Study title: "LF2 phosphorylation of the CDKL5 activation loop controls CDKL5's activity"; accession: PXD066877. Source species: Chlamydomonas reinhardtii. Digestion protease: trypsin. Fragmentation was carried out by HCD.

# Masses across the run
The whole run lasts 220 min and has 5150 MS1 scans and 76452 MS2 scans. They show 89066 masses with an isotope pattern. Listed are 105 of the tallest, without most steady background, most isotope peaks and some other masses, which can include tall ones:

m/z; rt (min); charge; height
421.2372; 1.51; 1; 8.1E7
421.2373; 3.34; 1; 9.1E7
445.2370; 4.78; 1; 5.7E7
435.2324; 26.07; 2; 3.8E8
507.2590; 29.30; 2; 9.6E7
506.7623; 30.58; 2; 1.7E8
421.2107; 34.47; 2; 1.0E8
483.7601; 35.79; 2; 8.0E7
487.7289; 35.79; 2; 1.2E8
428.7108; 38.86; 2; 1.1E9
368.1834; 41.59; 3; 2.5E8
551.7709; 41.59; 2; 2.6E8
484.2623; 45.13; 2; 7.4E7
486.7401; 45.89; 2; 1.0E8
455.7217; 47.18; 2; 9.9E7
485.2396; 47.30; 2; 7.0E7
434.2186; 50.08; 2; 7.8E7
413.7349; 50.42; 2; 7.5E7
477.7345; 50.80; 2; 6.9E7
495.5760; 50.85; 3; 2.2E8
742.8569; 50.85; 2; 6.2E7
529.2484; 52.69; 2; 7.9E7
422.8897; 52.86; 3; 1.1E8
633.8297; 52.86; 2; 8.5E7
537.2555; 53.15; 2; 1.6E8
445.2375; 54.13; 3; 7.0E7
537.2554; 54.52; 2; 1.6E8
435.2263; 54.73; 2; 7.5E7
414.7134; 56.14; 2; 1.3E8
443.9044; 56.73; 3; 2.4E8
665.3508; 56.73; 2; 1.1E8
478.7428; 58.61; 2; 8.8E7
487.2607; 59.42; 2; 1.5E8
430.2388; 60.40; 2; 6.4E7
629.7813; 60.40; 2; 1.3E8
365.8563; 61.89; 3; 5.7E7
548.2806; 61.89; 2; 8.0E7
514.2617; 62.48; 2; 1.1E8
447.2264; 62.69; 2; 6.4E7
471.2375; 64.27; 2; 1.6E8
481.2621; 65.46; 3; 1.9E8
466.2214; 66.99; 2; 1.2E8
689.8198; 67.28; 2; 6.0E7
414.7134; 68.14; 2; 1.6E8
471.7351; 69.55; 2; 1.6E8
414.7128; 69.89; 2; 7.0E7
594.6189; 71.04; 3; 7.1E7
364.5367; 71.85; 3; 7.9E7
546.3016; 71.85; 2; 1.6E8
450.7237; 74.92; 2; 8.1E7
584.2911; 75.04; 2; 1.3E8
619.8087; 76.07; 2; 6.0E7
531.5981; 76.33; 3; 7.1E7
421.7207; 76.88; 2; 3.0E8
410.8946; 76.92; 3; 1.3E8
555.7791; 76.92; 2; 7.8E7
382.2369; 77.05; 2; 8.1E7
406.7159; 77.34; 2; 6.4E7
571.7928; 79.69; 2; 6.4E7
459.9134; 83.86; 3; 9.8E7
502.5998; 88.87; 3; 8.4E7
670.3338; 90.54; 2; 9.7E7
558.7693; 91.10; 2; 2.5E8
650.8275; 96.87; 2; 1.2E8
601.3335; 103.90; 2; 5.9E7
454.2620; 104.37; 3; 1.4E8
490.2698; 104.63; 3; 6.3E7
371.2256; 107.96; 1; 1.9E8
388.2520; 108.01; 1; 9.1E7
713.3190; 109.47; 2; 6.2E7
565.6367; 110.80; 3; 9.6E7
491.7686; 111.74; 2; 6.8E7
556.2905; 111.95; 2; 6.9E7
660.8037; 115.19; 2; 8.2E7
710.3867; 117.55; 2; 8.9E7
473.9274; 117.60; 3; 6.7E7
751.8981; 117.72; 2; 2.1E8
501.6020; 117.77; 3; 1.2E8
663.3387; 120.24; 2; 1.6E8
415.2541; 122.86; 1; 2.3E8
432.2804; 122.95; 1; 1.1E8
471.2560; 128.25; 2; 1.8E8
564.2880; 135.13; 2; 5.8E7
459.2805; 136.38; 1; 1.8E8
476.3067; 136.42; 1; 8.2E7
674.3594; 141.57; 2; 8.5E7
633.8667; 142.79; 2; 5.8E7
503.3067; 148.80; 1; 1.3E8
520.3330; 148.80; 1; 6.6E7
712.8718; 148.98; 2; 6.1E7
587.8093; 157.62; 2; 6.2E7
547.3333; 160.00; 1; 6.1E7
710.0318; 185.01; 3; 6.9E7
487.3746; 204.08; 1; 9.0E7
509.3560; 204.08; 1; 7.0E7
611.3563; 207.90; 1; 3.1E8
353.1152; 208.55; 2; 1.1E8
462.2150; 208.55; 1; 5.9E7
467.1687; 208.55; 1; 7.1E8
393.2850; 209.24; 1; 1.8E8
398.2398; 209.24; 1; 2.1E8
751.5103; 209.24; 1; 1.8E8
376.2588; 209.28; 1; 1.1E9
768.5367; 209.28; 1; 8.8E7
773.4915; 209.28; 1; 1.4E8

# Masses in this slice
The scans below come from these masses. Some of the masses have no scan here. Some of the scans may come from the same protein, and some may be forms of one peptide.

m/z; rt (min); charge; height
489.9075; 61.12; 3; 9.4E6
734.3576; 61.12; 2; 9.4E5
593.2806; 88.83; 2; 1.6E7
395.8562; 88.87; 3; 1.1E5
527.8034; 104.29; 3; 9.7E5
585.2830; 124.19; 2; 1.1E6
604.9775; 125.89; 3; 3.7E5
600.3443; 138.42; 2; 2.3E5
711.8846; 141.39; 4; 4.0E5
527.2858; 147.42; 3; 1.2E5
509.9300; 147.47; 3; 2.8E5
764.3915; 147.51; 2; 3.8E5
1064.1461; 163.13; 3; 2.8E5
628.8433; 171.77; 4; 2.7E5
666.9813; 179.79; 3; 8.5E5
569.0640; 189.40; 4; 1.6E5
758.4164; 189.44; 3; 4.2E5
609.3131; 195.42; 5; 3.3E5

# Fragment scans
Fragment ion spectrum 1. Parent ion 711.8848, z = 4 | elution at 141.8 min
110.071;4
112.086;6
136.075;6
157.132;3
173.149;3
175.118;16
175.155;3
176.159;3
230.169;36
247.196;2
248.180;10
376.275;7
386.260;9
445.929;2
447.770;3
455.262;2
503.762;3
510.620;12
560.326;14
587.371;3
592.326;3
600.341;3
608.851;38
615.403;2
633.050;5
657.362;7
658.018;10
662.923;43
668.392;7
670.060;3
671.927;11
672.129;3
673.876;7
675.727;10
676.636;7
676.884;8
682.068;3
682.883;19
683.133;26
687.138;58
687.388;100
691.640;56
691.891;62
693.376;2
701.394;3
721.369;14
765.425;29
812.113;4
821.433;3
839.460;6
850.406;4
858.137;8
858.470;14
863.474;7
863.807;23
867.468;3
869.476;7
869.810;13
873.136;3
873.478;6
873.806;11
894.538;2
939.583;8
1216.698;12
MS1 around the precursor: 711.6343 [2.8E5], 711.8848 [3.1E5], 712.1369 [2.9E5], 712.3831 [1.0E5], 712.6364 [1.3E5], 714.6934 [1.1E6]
Peptide: no reliable match

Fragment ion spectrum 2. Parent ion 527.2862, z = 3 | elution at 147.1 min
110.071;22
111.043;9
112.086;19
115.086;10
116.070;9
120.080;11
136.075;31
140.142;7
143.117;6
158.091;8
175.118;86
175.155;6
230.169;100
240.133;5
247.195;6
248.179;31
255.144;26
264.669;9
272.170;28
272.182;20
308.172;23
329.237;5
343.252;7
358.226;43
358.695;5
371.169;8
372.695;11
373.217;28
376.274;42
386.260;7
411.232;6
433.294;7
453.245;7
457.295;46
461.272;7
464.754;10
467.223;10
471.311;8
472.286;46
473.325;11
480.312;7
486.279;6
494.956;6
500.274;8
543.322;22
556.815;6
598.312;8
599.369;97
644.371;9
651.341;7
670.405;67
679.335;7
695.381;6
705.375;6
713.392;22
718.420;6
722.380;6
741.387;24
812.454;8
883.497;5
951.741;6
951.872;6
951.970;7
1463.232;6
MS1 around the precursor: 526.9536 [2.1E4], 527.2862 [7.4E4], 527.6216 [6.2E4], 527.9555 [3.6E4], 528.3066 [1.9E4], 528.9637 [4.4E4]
Peptide: (tmt)-QVAAAVS(ph)TAVTPR
Probability correct: 0.95
Could also be: none
Assigned peaks:
230.17 → whole tag
599.37 → b(4)
175.12 → y(1)
670.41 → b(5)
472.29 → y(4)
457.30 → b(2)
358.23 → b(1)
272.17 → y(2)
373.22 → y(3)
255.14 → y(2)-17
713.39 → y(7)-98
543.32 → y(5)
112.09 → imm(R-17)
644.37 → y(6)
812.45 → y(8)-98
158.09 → y(1)-17
883.50 → y(9)-98

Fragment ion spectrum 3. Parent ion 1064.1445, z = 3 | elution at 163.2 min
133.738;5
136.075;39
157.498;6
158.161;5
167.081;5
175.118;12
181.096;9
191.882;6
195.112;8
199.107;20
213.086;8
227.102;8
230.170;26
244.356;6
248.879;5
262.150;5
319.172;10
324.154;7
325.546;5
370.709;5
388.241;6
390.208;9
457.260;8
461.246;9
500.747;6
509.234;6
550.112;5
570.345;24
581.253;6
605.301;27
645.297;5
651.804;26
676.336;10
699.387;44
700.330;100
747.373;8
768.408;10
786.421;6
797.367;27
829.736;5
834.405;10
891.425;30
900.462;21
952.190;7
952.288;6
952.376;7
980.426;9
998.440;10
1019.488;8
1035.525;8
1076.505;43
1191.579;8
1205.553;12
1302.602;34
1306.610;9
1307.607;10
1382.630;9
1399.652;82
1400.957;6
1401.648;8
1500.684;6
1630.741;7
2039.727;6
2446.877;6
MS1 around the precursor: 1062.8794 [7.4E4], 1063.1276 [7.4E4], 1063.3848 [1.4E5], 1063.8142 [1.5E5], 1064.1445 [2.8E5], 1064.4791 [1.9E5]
Peptide: (tmt)-SAS(ph)LESNYQDGVETPPEGGAGSAAGSAAGSR selected as M+1
Probability correct: 0.90
Could also be: (tmt)-S(ph)ASLESNYQDGVETPPEGGAGSAAGSAAGSR selected as M+1, 0.10
The fragments leave the site open.
Assigned peaks for the leading candidate:
700.33 → y(17)^2+
1399.65 → y(17)
699.39 → b(5)-98
1076.51 → y(14)
136.08 → imm(Y)
1302.60 → y(16)
891.43 → y(11)
605.30 → y(7)
797.37 → b(5)
230.17 → whole tag
651.80 → y(16)^2+
570.35 → b(4)-98
900.46 → b(7)-98
199.11 → internal-TP
175.12 → y(1)
1205.55 → y(15)
1307.61 → b(10)-98 13C
998.44 → b(7)
834.41 → y(10)
676.34 → y(8)
319.17 → y(3)
461.25 → y(5)
1382.63 → y(17)-17
980.43 → b(7)-18
390.21 → y(4)
181.10 → internal-TP-18
1306.61 → b(10)-98
1019.49 → y(13)
457.26 → b(3)-98
227.10 → internal-PE
195.11 → internal-PP
747.37 → y(9)
1191.58 → b(9)-98
324.15 → internal-PPE
509.23 → internal-PPEGGA
786.42 → b(6)-98
388.24 → b(2)
262.15 → y(2)

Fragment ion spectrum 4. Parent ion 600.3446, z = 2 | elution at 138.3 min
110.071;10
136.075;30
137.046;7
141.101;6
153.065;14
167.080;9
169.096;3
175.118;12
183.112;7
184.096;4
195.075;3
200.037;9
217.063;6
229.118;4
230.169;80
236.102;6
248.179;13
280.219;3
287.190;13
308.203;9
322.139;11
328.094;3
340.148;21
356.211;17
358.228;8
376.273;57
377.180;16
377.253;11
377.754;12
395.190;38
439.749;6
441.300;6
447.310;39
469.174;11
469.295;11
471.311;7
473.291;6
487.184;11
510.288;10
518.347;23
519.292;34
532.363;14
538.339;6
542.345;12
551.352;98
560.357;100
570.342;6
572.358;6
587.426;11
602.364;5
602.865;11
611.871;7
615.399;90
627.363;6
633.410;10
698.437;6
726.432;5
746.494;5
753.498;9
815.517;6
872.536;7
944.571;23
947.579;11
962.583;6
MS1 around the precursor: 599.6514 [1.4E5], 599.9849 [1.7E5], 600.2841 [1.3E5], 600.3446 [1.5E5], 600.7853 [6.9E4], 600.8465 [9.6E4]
Peptide: (tmt)-GS(ph)LTGVK(tmt)
Probability correct: 0.98
Could also be: none
Assigned peaks:
551.35 → precursor-98^2+
615.40 → y(4)-18
230.17 → whole tag
376.27 → y(1)
356.21 → b(2)-98
532.36 → y(3)
287.19 → b(1)
469.30 → b(3)-98
633.41 → y(4)
308.20 → y(4)-18^2+
815.52 → y(6)-98
570.34 → b(4)-98
627.36 → b(5)-98
726.43 → b(6)-98
746.49 → y(5)

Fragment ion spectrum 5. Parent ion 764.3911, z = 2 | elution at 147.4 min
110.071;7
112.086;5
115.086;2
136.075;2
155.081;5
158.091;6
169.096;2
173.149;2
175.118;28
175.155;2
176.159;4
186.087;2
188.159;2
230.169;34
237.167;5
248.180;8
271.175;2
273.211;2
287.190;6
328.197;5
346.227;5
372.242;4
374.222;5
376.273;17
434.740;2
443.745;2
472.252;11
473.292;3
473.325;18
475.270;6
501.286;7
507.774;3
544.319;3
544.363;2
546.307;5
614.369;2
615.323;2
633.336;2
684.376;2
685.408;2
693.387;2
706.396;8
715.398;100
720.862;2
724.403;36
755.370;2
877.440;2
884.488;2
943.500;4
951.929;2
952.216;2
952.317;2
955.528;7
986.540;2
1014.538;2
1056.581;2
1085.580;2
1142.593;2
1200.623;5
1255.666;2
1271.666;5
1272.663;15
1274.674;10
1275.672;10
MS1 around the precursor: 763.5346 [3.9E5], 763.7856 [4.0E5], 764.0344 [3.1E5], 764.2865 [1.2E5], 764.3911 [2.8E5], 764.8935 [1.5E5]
Peptide: (tmt)-GSTASLS(ph)AGAAGLR
Probability correct: 0.95
Could also be: none
Assigned peaks:
715.40 → precursor-98^2+
230.17 → whole tag
175.12 → y(1)
955.53 → y(11)-98
287.19 → b(1)
475.27 → b(3)
158.09 → y(1)-17
112.09 → imm(R-17)
546.31 → b(4)
374.22 → b(2)
328.20 → y(3)-17
346.23 → a(2)
943.50 → b(9)-98
544.32 → y(6)
1255.67 → b(13)-98
1142.59 → b(12)-98
633.34 → b(5)
615.32 → b(5)-18
1014.54 → b(10)-98
884.49 → y(10)-98
1056.58 → y(12)-98
684.38 → y(8)-98
1085.58 → b(11)-98
271.18 → y(2)-17

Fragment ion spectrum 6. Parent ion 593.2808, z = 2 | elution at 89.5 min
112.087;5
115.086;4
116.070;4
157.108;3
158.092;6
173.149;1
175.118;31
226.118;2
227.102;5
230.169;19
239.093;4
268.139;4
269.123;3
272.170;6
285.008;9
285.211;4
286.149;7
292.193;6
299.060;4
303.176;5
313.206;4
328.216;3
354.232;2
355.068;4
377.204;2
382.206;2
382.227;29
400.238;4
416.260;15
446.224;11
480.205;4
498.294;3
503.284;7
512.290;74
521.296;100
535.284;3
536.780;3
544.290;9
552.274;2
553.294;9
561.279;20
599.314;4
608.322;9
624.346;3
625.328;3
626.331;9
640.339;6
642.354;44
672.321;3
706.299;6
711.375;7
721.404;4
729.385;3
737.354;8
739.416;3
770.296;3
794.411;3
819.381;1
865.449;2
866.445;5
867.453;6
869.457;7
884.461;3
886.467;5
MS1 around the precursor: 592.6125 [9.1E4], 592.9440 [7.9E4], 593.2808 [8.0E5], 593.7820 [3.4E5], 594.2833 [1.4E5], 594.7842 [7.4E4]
Peptide: (tmt)-M(ox)S(ph)PELQR
Probability correct: 0.99
Could also be: none
Assigned peaks:
642.35 → y(5)
175.12 → y(1)
561.28 → precursor-64^2+
230.17 → whole tag
416.26 → y(3)
446.22 → b(2)-98
544.29 → precursor-98^2+
711.38 → y(6)-98
286.15 → y(2)-17
706.30 → b(4)-64
158.09 → y(1)-17
112.09 → imm(R-17)
303.18 → y(2)
480.21 → b(2)-64
770.30 → b(4)
625.33 → y(5)-17
157.11 → y(1)-18
624.35 → y(5)-18
672.32 → b(4)-98
377.20 → b(1)
819.38 → b(5)-64

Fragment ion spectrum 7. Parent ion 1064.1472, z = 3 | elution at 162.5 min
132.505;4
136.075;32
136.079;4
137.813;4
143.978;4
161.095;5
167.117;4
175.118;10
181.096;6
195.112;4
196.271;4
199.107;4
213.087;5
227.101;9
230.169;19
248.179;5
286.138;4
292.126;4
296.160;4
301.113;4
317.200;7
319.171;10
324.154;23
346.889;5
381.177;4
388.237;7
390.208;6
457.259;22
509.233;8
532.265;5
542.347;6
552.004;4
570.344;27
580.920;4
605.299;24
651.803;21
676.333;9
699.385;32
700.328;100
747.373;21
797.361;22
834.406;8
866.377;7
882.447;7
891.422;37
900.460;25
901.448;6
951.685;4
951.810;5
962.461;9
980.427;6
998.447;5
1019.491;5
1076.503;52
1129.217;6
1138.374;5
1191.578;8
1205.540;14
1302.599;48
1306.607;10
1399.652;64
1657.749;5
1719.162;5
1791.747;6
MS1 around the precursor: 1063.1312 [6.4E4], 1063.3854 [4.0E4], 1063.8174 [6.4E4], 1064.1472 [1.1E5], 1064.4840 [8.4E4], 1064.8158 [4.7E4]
Peptide: (tmt)-SAS(ph)LESNYQDGVETPPEGGAGSAAGSAAGSR selected as M+1
Probability correct: 0.98
Could also be: none
Assigned peaks:
700.33 → y(17)^2+
1399.65 → y(17)
1076.50 → y(14)
1302.60 → y(16)
891.42 → y(11)
699.39 → b(5)-98
136.08 → imm(Y)
570.34 → b(4)-98
900.46 → b(7)-98
605.30 → y(7)
324.15 → internal-PPE
797.36 → b(5)
457.26 → b(3)-98
651.80 → y(16)^2+
747.37 → y(9)
230.17 → whole tag
1205.54 → y(15)
175.12 → y(1)
1306.61 → b(10)-98
319.17 → y(3)
962.46 → y(12)
676.33 → y(8)
227.10 → internal-PE
1191.58 → b(9)-98
834.41 → y(10)
509.23 → internal-PPEGGA
317.20 → b(1)
388.24 → b(2)
866.38 → b(6)-18
390.21 → y(4)
980.43 → b(7)-18
181.10 → internal-TP-18
1019.49 → y(13)
292.13 → internal-YQ
195.11 → internal-PP
286.14 → internal-GVE
301.11 → internal-QDG
167.12 → internal-PP-28
296.16 → internal-TPP
381.18 → internal-PPEG
199.11 → internal-TP

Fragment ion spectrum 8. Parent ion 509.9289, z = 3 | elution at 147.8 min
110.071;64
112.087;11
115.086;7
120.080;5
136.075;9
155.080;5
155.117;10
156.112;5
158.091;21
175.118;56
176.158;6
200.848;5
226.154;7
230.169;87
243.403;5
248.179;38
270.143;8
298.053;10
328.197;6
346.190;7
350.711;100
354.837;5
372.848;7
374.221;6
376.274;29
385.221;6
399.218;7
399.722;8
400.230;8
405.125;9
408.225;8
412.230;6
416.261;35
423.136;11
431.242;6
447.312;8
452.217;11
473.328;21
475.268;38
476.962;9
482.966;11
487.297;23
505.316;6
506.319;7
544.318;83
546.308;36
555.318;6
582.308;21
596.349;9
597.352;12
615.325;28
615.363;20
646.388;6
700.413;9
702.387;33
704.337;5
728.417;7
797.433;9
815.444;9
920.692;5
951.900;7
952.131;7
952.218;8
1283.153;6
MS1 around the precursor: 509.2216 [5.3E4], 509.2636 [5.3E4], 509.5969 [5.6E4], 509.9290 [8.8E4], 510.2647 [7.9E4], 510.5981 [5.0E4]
The same neutral mass as scan 5, in a different charge state and at about the same time. A modification may sit on another residue here, which would move the fragments between the two sites. The peaks in common include that scan's b(2), b(3), b(4), y(1) and y(6).
Peptide: (tmt)-GSTAS(ph)LSAGAAGLR
Probability correct: 0.98
Could also be: none
Assigned peaks:
230.17 → whole tag
544.32 → y(6)
175.12 → y(1)
475.27 → b(3)
546.31 → b(4)
416.26 → y(4)
702.39 → y(8)
615.33 → b(5)-98
487.30 → y(5)
158.09 → y(1)-17
112.09 → imm(R-17)
815.44 → b(7)-98
399.72 → y(9)-17^2+
728.42 → b(6)-98
328.20 → y(3)-17
374.22 → b(2)

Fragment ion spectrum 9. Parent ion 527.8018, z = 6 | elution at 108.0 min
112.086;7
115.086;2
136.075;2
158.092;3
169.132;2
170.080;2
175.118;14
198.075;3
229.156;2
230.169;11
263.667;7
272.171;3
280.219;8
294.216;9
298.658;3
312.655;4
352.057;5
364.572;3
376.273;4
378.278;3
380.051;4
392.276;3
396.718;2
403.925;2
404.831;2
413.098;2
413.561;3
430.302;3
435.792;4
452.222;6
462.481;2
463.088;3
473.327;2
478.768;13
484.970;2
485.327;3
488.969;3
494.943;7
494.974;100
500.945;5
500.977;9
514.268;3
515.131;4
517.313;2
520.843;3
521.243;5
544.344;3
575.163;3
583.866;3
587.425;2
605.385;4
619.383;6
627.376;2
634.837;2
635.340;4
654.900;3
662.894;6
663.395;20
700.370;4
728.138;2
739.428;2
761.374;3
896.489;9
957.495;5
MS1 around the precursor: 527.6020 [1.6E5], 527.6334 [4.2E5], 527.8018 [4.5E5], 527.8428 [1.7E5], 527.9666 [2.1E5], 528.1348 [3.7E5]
Peptide: unassigned

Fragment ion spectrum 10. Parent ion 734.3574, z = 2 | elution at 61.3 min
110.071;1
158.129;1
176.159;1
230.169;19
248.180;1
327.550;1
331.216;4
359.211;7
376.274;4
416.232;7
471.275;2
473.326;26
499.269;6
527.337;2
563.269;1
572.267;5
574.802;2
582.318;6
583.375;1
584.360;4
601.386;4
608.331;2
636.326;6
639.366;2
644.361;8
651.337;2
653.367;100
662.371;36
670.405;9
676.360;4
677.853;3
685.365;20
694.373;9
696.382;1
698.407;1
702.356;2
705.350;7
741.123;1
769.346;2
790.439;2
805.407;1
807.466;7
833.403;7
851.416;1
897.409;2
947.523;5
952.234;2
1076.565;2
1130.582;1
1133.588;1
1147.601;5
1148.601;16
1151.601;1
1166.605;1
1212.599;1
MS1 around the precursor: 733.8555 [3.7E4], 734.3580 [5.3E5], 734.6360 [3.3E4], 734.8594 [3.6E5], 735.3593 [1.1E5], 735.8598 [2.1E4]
Peptide: (tmt)-EGM(ox)HS(ph)QPK(tmt)
Probability correct: 0.99
Could also be: none
Assigned peaks:
473.33 → y(2)
685.37 → precursor-98^2+
230.17 → whole tag
670.41 → y(4)-98
807.47 → y(5)-98
416.23 → b(2)
359.21 → b(1)
499.27 → b(3)-64
636.33 → b(4)-64
584.36 → y(3)-17
331.22 → a(1)
376.27 → y(1)
601.39 → y(3)
702.36 → precursor-64^2+
769.35 → b(5)-98
897.41 → b(6)-98
583.38 → y(3)-18
110.07 → imm(H)
563.27 → b(3)

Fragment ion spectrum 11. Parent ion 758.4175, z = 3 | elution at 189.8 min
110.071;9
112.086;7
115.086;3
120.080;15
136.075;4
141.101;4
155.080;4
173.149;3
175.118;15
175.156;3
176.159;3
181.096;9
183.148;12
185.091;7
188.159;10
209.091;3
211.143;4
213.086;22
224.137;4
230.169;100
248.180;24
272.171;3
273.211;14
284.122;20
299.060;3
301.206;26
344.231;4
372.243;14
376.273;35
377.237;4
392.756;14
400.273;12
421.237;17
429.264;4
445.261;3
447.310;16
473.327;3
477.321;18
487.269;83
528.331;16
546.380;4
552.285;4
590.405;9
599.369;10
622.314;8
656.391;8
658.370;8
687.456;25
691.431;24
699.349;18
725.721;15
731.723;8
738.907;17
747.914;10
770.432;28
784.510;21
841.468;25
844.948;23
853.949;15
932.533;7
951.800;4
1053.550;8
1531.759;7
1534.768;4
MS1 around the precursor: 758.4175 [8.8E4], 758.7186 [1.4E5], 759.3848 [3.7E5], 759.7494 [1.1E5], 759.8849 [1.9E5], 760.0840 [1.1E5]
Peptide: (tmt)-AVQAGNAPDALAT(ph)PPLTK(tmt)
Probability correct: 0.99
Could also be: none
Assigned peaks:
230.17 → whole tag
376.27 → y(1)
770.43 → b(6)
301.21 → b(1)
687.46 → y(4)
841.47 → b(7)
784.51 → y(5)
284.12 → internal-APD
477.32 → y(2)
528.33 → b(3)
273.21 → a(1)
392.76 → y(5)^2+
400.27 → b(2)
599.37 → b(4)
590.41 → y(3)
1053.55 → b(9)
656.39 → b(5)
344.23 → y(4)^2+

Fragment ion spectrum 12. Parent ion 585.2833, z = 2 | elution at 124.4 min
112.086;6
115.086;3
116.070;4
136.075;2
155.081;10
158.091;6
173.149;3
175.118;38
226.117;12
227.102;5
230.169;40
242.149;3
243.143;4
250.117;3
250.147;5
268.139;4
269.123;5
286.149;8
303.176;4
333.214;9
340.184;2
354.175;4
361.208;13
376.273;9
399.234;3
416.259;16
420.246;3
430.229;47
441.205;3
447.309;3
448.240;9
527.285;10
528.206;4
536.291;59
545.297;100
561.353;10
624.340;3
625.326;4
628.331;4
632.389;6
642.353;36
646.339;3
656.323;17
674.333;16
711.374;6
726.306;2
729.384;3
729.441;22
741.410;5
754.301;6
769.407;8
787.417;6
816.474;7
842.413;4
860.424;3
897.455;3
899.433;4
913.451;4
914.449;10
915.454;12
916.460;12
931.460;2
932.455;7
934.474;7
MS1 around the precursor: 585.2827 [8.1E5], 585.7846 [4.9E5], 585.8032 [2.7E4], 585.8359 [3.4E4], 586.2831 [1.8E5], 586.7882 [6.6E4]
Against scan 6, the neutral mass is about 15.99 Da lighter. Recurring here: that scan's y(1), y(2), y(3) and y(5). Moved by the same mass: that scan's b(1) to 361.21, b(4) to 754.30.
Peptide: (tmt)-MS(ph)PELQR
Probability correct: 0.99
Could also be: none
Assigned peaks:
545.30 → y(4)
536.29 → precursor-98^2+
430.23 → b(2)-98
230.17 → whole tag
175.12 → y(1)
642.35 → y(5)
656.32 → b(4)-98
416.26 → y(3)
361.21 → b(1)
527.29 → b(3)-98
333.21 → a(1)
769.41 → b(5)-98
286.15 → y(2)-17
158.09 → y(1)-17
754.30 → b(4)
711.37 → y(6)-98
112.09 → imm(R-17)
227.10 → internal-PE
303.18 → y(2)
528.21 → b(2)
625.33 → y(5)-17
242.15 → internal-LQ
399.23 → y(3)-17
624.34 → y(5)-18
340.18 → internal-PEL
726.31 → a(4)

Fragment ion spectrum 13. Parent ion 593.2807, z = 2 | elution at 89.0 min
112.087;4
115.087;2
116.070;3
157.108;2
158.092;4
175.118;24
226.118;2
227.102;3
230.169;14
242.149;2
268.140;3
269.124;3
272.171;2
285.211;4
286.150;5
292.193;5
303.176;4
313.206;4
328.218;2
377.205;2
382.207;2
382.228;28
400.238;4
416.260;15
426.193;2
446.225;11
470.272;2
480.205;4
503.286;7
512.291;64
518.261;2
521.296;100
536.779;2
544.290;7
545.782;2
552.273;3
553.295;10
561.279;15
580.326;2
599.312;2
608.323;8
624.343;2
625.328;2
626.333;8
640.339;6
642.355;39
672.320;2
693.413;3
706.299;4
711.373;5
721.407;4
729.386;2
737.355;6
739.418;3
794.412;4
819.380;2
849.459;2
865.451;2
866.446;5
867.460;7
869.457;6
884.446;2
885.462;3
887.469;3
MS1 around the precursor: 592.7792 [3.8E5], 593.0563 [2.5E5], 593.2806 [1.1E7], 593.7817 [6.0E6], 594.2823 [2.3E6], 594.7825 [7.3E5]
Same precursor as scan 6. The peaks in common include that scan's b(1), y(1), y(2), y(3) and y(5).
Peptide: (tmt)-M(ox)S(ph)PELQR
Probability correct: 0.99
Could also be: none
Assigned peaks:
642.36 → y(5)
175.12 → y(1)
561.28 → precursor-64^2+
416.26 → y(3)
230.17 → whole tag
446.23 → b(2)-98
544.29 → precursor-98^2+
286.15 → y(2)-17
711.37 → y(6)-98
303.18 → y(2)
112.09 → imm(R-17)
158.09 → y(1)-17
480.21 → b(2)-64
706.30 → b(4)-64
819.38 → b(5)-64
377.21 → b(1)
625.33 → y(5)-17
672.32 → b(4)-98
624.34 → y(5)-18
157.11 → y(1)-18

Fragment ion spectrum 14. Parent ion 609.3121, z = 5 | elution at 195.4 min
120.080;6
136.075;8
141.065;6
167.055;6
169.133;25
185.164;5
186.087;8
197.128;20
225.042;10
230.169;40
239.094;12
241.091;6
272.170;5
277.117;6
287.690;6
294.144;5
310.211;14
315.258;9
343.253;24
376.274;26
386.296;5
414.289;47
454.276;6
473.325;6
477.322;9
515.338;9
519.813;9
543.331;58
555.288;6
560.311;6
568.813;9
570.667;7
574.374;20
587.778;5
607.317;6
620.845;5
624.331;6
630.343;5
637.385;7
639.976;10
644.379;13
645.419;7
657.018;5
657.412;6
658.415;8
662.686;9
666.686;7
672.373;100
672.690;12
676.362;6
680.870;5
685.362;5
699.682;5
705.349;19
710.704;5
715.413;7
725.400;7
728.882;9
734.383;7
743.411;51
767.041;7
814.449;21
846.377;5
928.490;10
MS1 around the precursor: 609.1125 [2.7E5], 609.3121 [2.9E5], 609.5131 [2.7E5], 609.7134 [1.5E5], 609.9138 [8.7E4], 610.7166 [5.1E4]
Peptide: none found

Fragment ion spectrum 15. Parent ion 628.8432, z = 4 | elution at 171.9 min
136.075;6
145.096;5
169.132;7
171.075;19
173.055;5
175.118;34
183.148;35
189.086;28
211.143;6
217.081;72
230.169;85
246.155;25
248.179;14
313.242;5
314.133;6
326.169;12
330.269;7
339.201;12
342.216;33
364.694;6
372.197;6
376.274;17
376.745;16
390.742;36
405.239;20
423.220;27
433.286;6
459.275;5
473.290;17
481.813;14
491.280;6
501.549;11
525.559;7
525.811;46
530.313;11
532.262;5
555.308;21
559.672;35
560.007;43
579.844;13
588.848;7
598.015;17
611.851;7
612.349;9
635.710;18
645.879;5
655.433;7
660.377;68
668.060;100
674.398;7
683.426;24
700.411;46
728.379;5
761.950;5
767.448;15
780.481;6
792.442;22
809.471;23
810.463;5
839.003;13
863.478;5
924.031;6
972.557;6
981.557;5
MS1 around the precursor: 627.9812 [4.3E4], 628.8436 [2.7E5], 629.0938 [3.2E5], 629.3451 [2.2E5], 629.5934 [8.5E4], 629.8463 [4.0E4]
Peptide: unassigned

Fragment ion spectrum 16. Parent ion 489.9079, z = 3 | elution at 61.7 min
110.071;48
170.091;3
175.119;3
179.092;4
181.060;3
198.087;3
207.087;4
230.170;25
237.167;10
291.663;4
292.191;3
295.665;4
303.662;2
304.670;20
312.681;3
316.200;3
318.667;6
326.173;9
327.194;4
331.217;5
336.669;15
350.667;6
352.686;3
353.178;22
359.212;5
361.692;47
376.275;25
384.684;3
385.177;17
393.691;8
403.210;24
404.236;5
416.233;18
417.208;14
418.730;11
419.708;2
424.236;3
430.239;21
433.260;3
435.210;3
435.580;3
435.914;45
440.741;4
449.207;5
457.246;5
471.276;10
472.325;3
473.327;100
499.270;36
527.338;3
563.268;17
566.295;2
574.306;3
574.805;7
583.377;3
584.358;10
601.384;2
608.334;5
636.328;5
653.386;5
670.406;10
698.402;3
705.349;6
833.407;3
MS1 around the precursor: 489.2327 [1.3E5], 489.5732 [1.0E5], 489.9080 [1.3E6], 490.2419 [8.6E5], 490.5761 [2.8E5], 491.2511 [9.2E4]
Same neutral mass as scan 10, at another charge and at about the same time. Recurring here: that scan's b(1), b(2), b(3), y(1), y(2) and y(3).
Peptide: (tmt)-EGM(ox)HS(ph)QPK(tmt)
Probability correct: 0.99
Could also be: none
Assigned peaks:
473.33 → y(2)
110.07 → imm(H)
499.27 → b(3)-64
376.28 → y(1)
230.17 → whole tag
416.23 → b(2)
385.18 → b(5)-98^2+
563.27 → b(3)
584.36 → y(3)-17
670.41 → y(4)-98
237.17 → y(2)^2+
350.67 → b(4)^2+
457.25 → precursor-98^3+
359.21 → b(1)
449.21 → b(6)-98^2+
331.22 → a(1)
404.24 → y(5)-98^2+
636.33 → b(4)-64
583.38 → y(3)-18
601.38 → y(3)

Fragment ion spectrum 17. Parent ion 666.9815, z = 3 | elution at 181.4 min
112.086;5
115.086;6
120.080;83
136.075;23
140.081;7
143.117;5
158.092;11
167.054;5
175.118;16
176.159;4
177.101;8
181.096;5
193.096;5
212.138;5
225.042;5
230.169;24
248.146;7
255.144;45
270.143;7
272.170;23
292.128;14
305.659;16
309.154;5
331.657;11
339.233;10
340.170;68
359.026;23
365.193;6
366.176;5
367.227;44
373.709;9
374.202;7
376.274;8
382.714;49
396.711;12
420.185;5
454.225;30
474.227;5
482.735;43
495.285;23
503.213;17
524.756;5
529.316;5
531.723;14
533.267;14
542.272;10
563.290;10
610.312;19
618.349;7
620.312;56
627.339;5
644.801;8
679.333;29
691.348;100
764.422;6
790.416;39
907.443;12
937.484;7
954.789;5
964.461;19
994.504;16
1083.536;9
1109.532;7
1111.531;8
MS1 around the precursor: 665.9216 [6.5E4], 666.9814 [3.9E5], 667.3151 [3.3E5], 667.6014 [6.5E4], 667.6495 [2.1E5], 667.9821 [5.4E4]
Peptide: (tmt)-HQDS(ph)LDGFVAGYQPR
Probability correct: 0.99
Could also be: none
Assigned peaks:
691.35 → y(6)
120.08 → imm(F)
340.17 → b(4)-98^2+
620.31 → y(5)
255.14 → y(2)-17
367.23 → b(1)
482.74 → b(7)-98^2+
790.42 → y(7)
454.23 → b(6)-98^2+
679.33 → b(4)-98
230.17 → whole tag
272.17 → y(2)
495.29 → b(2)
136.08 → imm(Y)
964.46 → b(7)-98
610.31 → b(3)
503.21 → b(6)^2+
175.12 → y(1)
305.66 → b(3)^2+
994.50 → y(9)
292.13 → internal-YQ
531.72 → b(7)^2+
396.71 → b(5)-98^2+
907.44 → b(6)-98
158.09 → y(1)-17
563.29 → y(4)
339.23 → a(1)
1111.53 → b(8)-98
1109.53 → y(10)
248.15 → b(2)^2+
937.48 → y(8)
420.19 → internal-AGYQ
112.09 → imm(R-17)

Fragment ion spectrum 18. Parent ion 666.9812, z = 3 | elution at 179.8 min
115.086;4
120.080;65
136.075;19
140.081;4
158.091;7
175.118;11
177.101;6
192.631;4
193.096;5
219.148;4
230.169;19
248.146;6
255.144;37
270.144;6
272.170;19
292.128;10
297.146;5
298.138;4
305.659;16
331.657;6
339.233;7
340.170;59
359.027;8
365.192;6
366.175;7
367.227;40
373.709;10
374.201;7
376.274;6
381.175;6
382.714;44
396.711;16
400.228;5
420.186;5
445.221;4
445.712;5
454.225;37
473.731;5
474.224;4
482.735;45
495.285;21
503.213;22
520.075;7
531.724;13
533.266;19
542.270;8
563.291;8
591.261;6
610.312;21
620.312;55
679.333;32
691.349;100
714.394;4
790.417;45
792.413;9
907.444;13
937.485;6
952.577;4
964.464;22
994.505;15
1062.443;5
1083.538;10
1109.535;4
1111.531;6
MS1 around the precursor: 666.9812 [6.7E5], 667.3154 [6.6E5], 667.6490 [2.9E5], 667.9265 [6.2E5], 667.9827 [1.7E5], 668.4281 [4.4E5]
Same precursor as scan 17, but 2 min earlier. Recurring here: that scan's y(2), y(4), y(5), y(6), y(7), y(8), y(9) and y(10).
Peptide: (tmt)-HQDS(ph)LDGFVAGYQPR
Probability correct: 0.99
Could also be: none
Assigned peaks:
691.35 → y(6)
120.08 → imm(F)
340.17 → b(4)-98^2+
620.31 → y(5)
482.74 → b(7)-98^2+
790.42 → y(7)
367.23 → b(1)
454.23 → b(6)-98^2+
255.14 → y(2)-17
679.33 → b(4)-98
503.21 → b(6)^2+
964.46 → b(7)-98
610.31 → b(3)
495.29 → b(2)
136.08 → imm(Y)
230.17 → whole tag
272.17 → y(2)
305.66 → b(3)^2+
396.71 → b(5)-98^2+
994.51 → y(9)
531.72 → b(7)^2+
907.44 → b(6)-98
175.12 → y(1)
292.13 → internal-YQ
792.41 → b(5)-98
563.29 → y(4)
158.09 → y(1)-17
339.23 → a(1)
1111.53 → b(8)-98
248.15 → b(2)^2+
937.49 → y(8)
400.23 → y(3)
1062.44 → b(7)
297.15 → b(3)-17^2+
420.19 → internal-AGYQ
1109.54 → y(10)

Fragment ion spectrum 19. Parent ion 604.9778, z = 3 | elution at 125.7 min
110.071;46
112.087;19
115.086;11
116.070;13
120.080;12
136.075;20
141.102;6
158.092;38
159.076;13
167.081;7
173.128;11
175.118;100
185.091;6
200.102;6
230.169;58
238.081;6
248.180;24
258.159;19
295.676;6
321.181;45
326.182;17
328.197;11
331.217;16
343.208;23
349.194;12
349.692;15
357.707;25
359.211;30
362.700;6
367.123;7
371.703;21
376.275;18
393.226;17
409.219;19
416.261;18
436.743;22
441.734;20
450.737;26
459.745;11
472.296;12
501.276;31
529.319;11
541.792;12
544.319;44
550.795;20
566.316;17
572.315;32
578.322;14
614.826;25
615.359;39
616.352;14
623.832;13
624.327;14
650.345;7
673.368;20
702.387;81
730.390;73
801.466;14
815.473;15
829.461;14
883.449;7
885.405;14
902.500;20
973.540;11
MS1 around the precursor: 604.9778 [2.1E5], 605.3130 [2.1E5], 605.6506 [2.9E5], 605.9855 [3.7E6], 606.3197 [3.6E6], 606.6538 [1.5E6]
Against scan 8, this peptide measures about 285.15 Da heavier. The peaks in common include that scan's y(1), y(4), y(6) and y(8).
Peptide: (tmt)-ERGS(ph)TASLSAGAAGLR
Probability correct: 0.95
Could also be: none
Assigned peaks:
175.12 → y(1)
702.39 → y(8)
230.17 → whole tag
321.18 → b(4)-98^2+
544.32 → y(6)
615.36 → y(7)
158.09 → y(1)-17
572.32 → precursor-98^3+
359.21 → b(1)
450.74 → b(7)-98^2+
614.83 → b(11)-98^2+
371.70 → b(5)-98^2+
902.50 → y(10)
550.80 → b(9)-98^2+
258.16 → b(2)^2+
112.09 → imm(R-17)
416.26 → y(4)
331.22 → a(1)
815.47 → y(9)
159.08 → internal-AS
973.54 → y(11)
328.20 → y(3)-17
650.35 → b(12)-98^2+
200.10 → internal-AGA

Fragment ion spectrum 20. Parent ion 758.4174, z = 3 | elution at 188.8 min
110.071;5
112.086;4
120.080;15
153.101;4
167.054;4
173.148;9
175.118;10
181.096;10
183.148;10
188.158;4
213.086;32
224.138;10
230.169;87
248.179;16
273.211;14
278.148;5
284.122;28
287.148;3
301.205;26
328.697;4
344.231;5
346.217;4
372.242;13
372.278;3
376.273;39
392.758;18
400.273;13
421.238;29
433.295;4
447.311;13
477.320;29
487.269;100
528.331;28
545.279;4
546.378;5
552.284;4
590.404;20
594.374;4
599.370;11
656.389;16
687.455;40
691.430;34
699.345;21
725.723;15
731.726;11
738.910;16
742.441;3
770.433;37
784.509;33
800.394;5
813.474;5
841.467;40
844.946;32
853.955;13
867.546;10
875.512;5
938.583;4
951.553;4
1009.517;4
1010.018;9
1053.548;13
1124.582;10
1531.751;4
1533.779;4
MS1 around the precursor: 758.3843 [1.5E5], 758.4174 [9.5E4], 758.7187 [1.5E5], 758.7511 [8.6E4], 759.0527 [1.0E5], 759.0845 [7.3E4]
Same precursor as scan 11. Recurring here: that scan's b(9), y(1), y(2), y(3), y(4), y(4)^2+, y(5) and y(5)^2+.
Peptide: (tmt)-AVQAGNAPDALAT(ph)PPLTK(tmt)
Probability correct: 0.99
Could also be: none
Assigned peaks:
230.17 → whole tag
687.46 → y(4)
841.47 → b(7)
376.27 → y(1)
770.43 → b(6)
784.51 → y(5)
477.32 → y(2)
284.12 → internal-APD
528.33 → b(3)
301.21 → b(1)
590.40 → y(3)
392.76 → y(5)^2+
656.39 → b(5)
273.21 → a(1)
400.27 → b(2)
1053.55 → b(9)
599.37 → b(4)
1124.58 → b(10)
867.55 → y(6)-98
344.23 → y(4)^2+
813.47 → a(7)
938.58 → y(7)-98
372.28 → a(2)
742.44 → a(6)

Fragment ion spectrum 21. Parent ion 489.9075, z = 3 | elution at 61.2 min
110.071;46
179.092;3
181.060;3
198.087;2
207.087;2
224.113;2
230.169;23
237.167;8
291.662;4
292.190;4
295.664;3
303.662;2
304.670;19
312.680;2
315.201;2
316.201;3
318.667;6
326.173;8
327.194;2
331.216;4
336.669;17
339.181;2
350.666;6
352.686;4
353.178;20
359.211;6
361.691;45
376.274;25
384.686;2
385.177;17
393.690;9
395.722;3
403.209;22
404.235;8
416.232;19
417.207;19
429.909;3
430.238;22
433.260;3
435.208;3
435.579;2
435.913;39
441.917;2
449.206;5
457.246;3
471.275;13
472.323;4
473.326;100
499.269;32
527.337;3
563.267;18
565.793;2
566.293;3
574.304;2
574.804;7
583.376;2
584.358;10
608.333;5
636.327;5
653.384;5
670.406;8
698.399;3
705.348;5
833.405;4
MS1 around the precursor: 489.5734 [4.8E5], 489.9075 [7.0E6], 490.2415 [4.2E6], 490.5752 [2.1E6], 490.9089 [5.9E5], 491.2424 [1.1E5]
Same neutral mass as scan 10, at another charge and at about the same time. Recurring here: scan 10's b(1), b(2), b(3), y(1) and y(2).
Peptide: (tmt)-EGM(ox)HS(ph)QPK(tmt)
Probability correct: 0.99
Could also be: none
Assigned peaks:
473.33 → y(2)
110.07 → imm(H)
499.27 → b(3)-64
376.27 → y(1)
230.17 → whole tag
416.23 → b(2)
563.27 → b(3)
385.18 → b(5)-98^2+
584.36 → y(3)-17
404.24 → y(5)-98^2+
670.41 → y(4)-98
237.17 → y(2)^2+
350.67 → b(4)^2+
359.21 → b(1)
636.33 → b(4)-64
449.21 → b(6)-98^2+
331.22 → a(1)
457.25 → precursor-98^3+
583.38 → y(3)-18

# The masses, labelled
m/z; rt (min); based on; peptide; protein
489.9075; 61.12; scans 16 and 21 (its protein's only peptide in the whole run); (tmt)-EGM(ox)HS(ph)QPK(tmt); Uncharacterized protein (A8IA26) (rests on one peptide)
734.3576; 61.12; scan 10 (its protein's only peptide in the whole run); (tmt)-EGM(ox)HS(ph)QPK(tmt); Uncharacterized protein (A8IA26) (rests on one peptide)
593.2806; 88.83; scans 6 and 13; (tmt)-M(ox)S(ph)PELQR; Uncharacterized protein (A0A2K3D7D0)
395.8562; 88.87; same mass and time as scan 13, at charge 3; (tmt)-M(ox)S(ph)PELQR; Uncharacterized protein (A0A2K3D7D0)
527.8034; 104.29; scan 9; unassigned; -
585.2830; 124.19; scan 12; (tmt)-MS(ph)PELQR; Uncharacterized protein (A0A2K3D7D0)
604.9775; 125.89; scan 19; (tmt)-ERGS(ph)TASLSAGAAGLR; Uncharacterized protein (A0A2K3D7D0)
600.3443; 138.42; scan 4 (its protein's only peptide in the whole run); (tmt)-GS(ph)LTGVK(tmt); Protein kinase domain-containing protein (A0A2K3DWR6) (rests on one peptide)
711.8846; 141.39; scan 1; unassigned; -
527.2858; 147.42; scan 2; (tmt)-QVAAAVS(ph)TAVTPR; Uncharacterized protein (A0A2K3D7D0)
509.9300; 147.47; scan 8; (tmt)-GSTAS(ph)LSAGAAGLR; Uncharacterized protein (A0A2K3D7D0)
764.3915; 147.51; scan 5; (tmt)-GSTASLS(ph)AGAAGLR; Uncharacterized protein (A0A2K3D7D0)
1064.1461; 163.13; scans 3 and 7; (tmt)-SAS(ph)LESNYQDGVETPPEGGAGSAAGSAAGSR selected as M+1; Uncharacterized protein (A0A2K3D7D0)
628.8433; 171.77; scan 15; unassigned; -
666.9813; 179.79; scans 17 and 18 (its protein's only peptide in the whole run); (tmt)-HQDS(ph)LDGFVAGYQPR; Uncharacterized protein (A8JB52) (rests on one peptide)
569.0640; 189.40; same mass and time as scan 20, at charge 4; (tmt)-AVQAGNAPDALAT(ph)PPLTK(tmt); Uncharacterized protein (A0A2K3D7D0)
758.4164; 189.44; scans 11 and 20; (tmt)-AVQAGNAPDALAT(ph)PPLTK(tmt); Uncharacterized protein (A0A2K3D7D0)
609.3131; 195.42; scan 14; unassigned; -

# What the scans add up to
- Scans 2, 3, 5, 6, 7, 8, 11, 12, 13, 19 and 20: 6 peptides of Uncharacterized protein (CHLRE_11g467580v5, A0A2K3D7D0). These scans cover residues 1811-1828, 1946-1958, 1989-2004, 2563-2593 and 2602-2608 of its 2613 residues.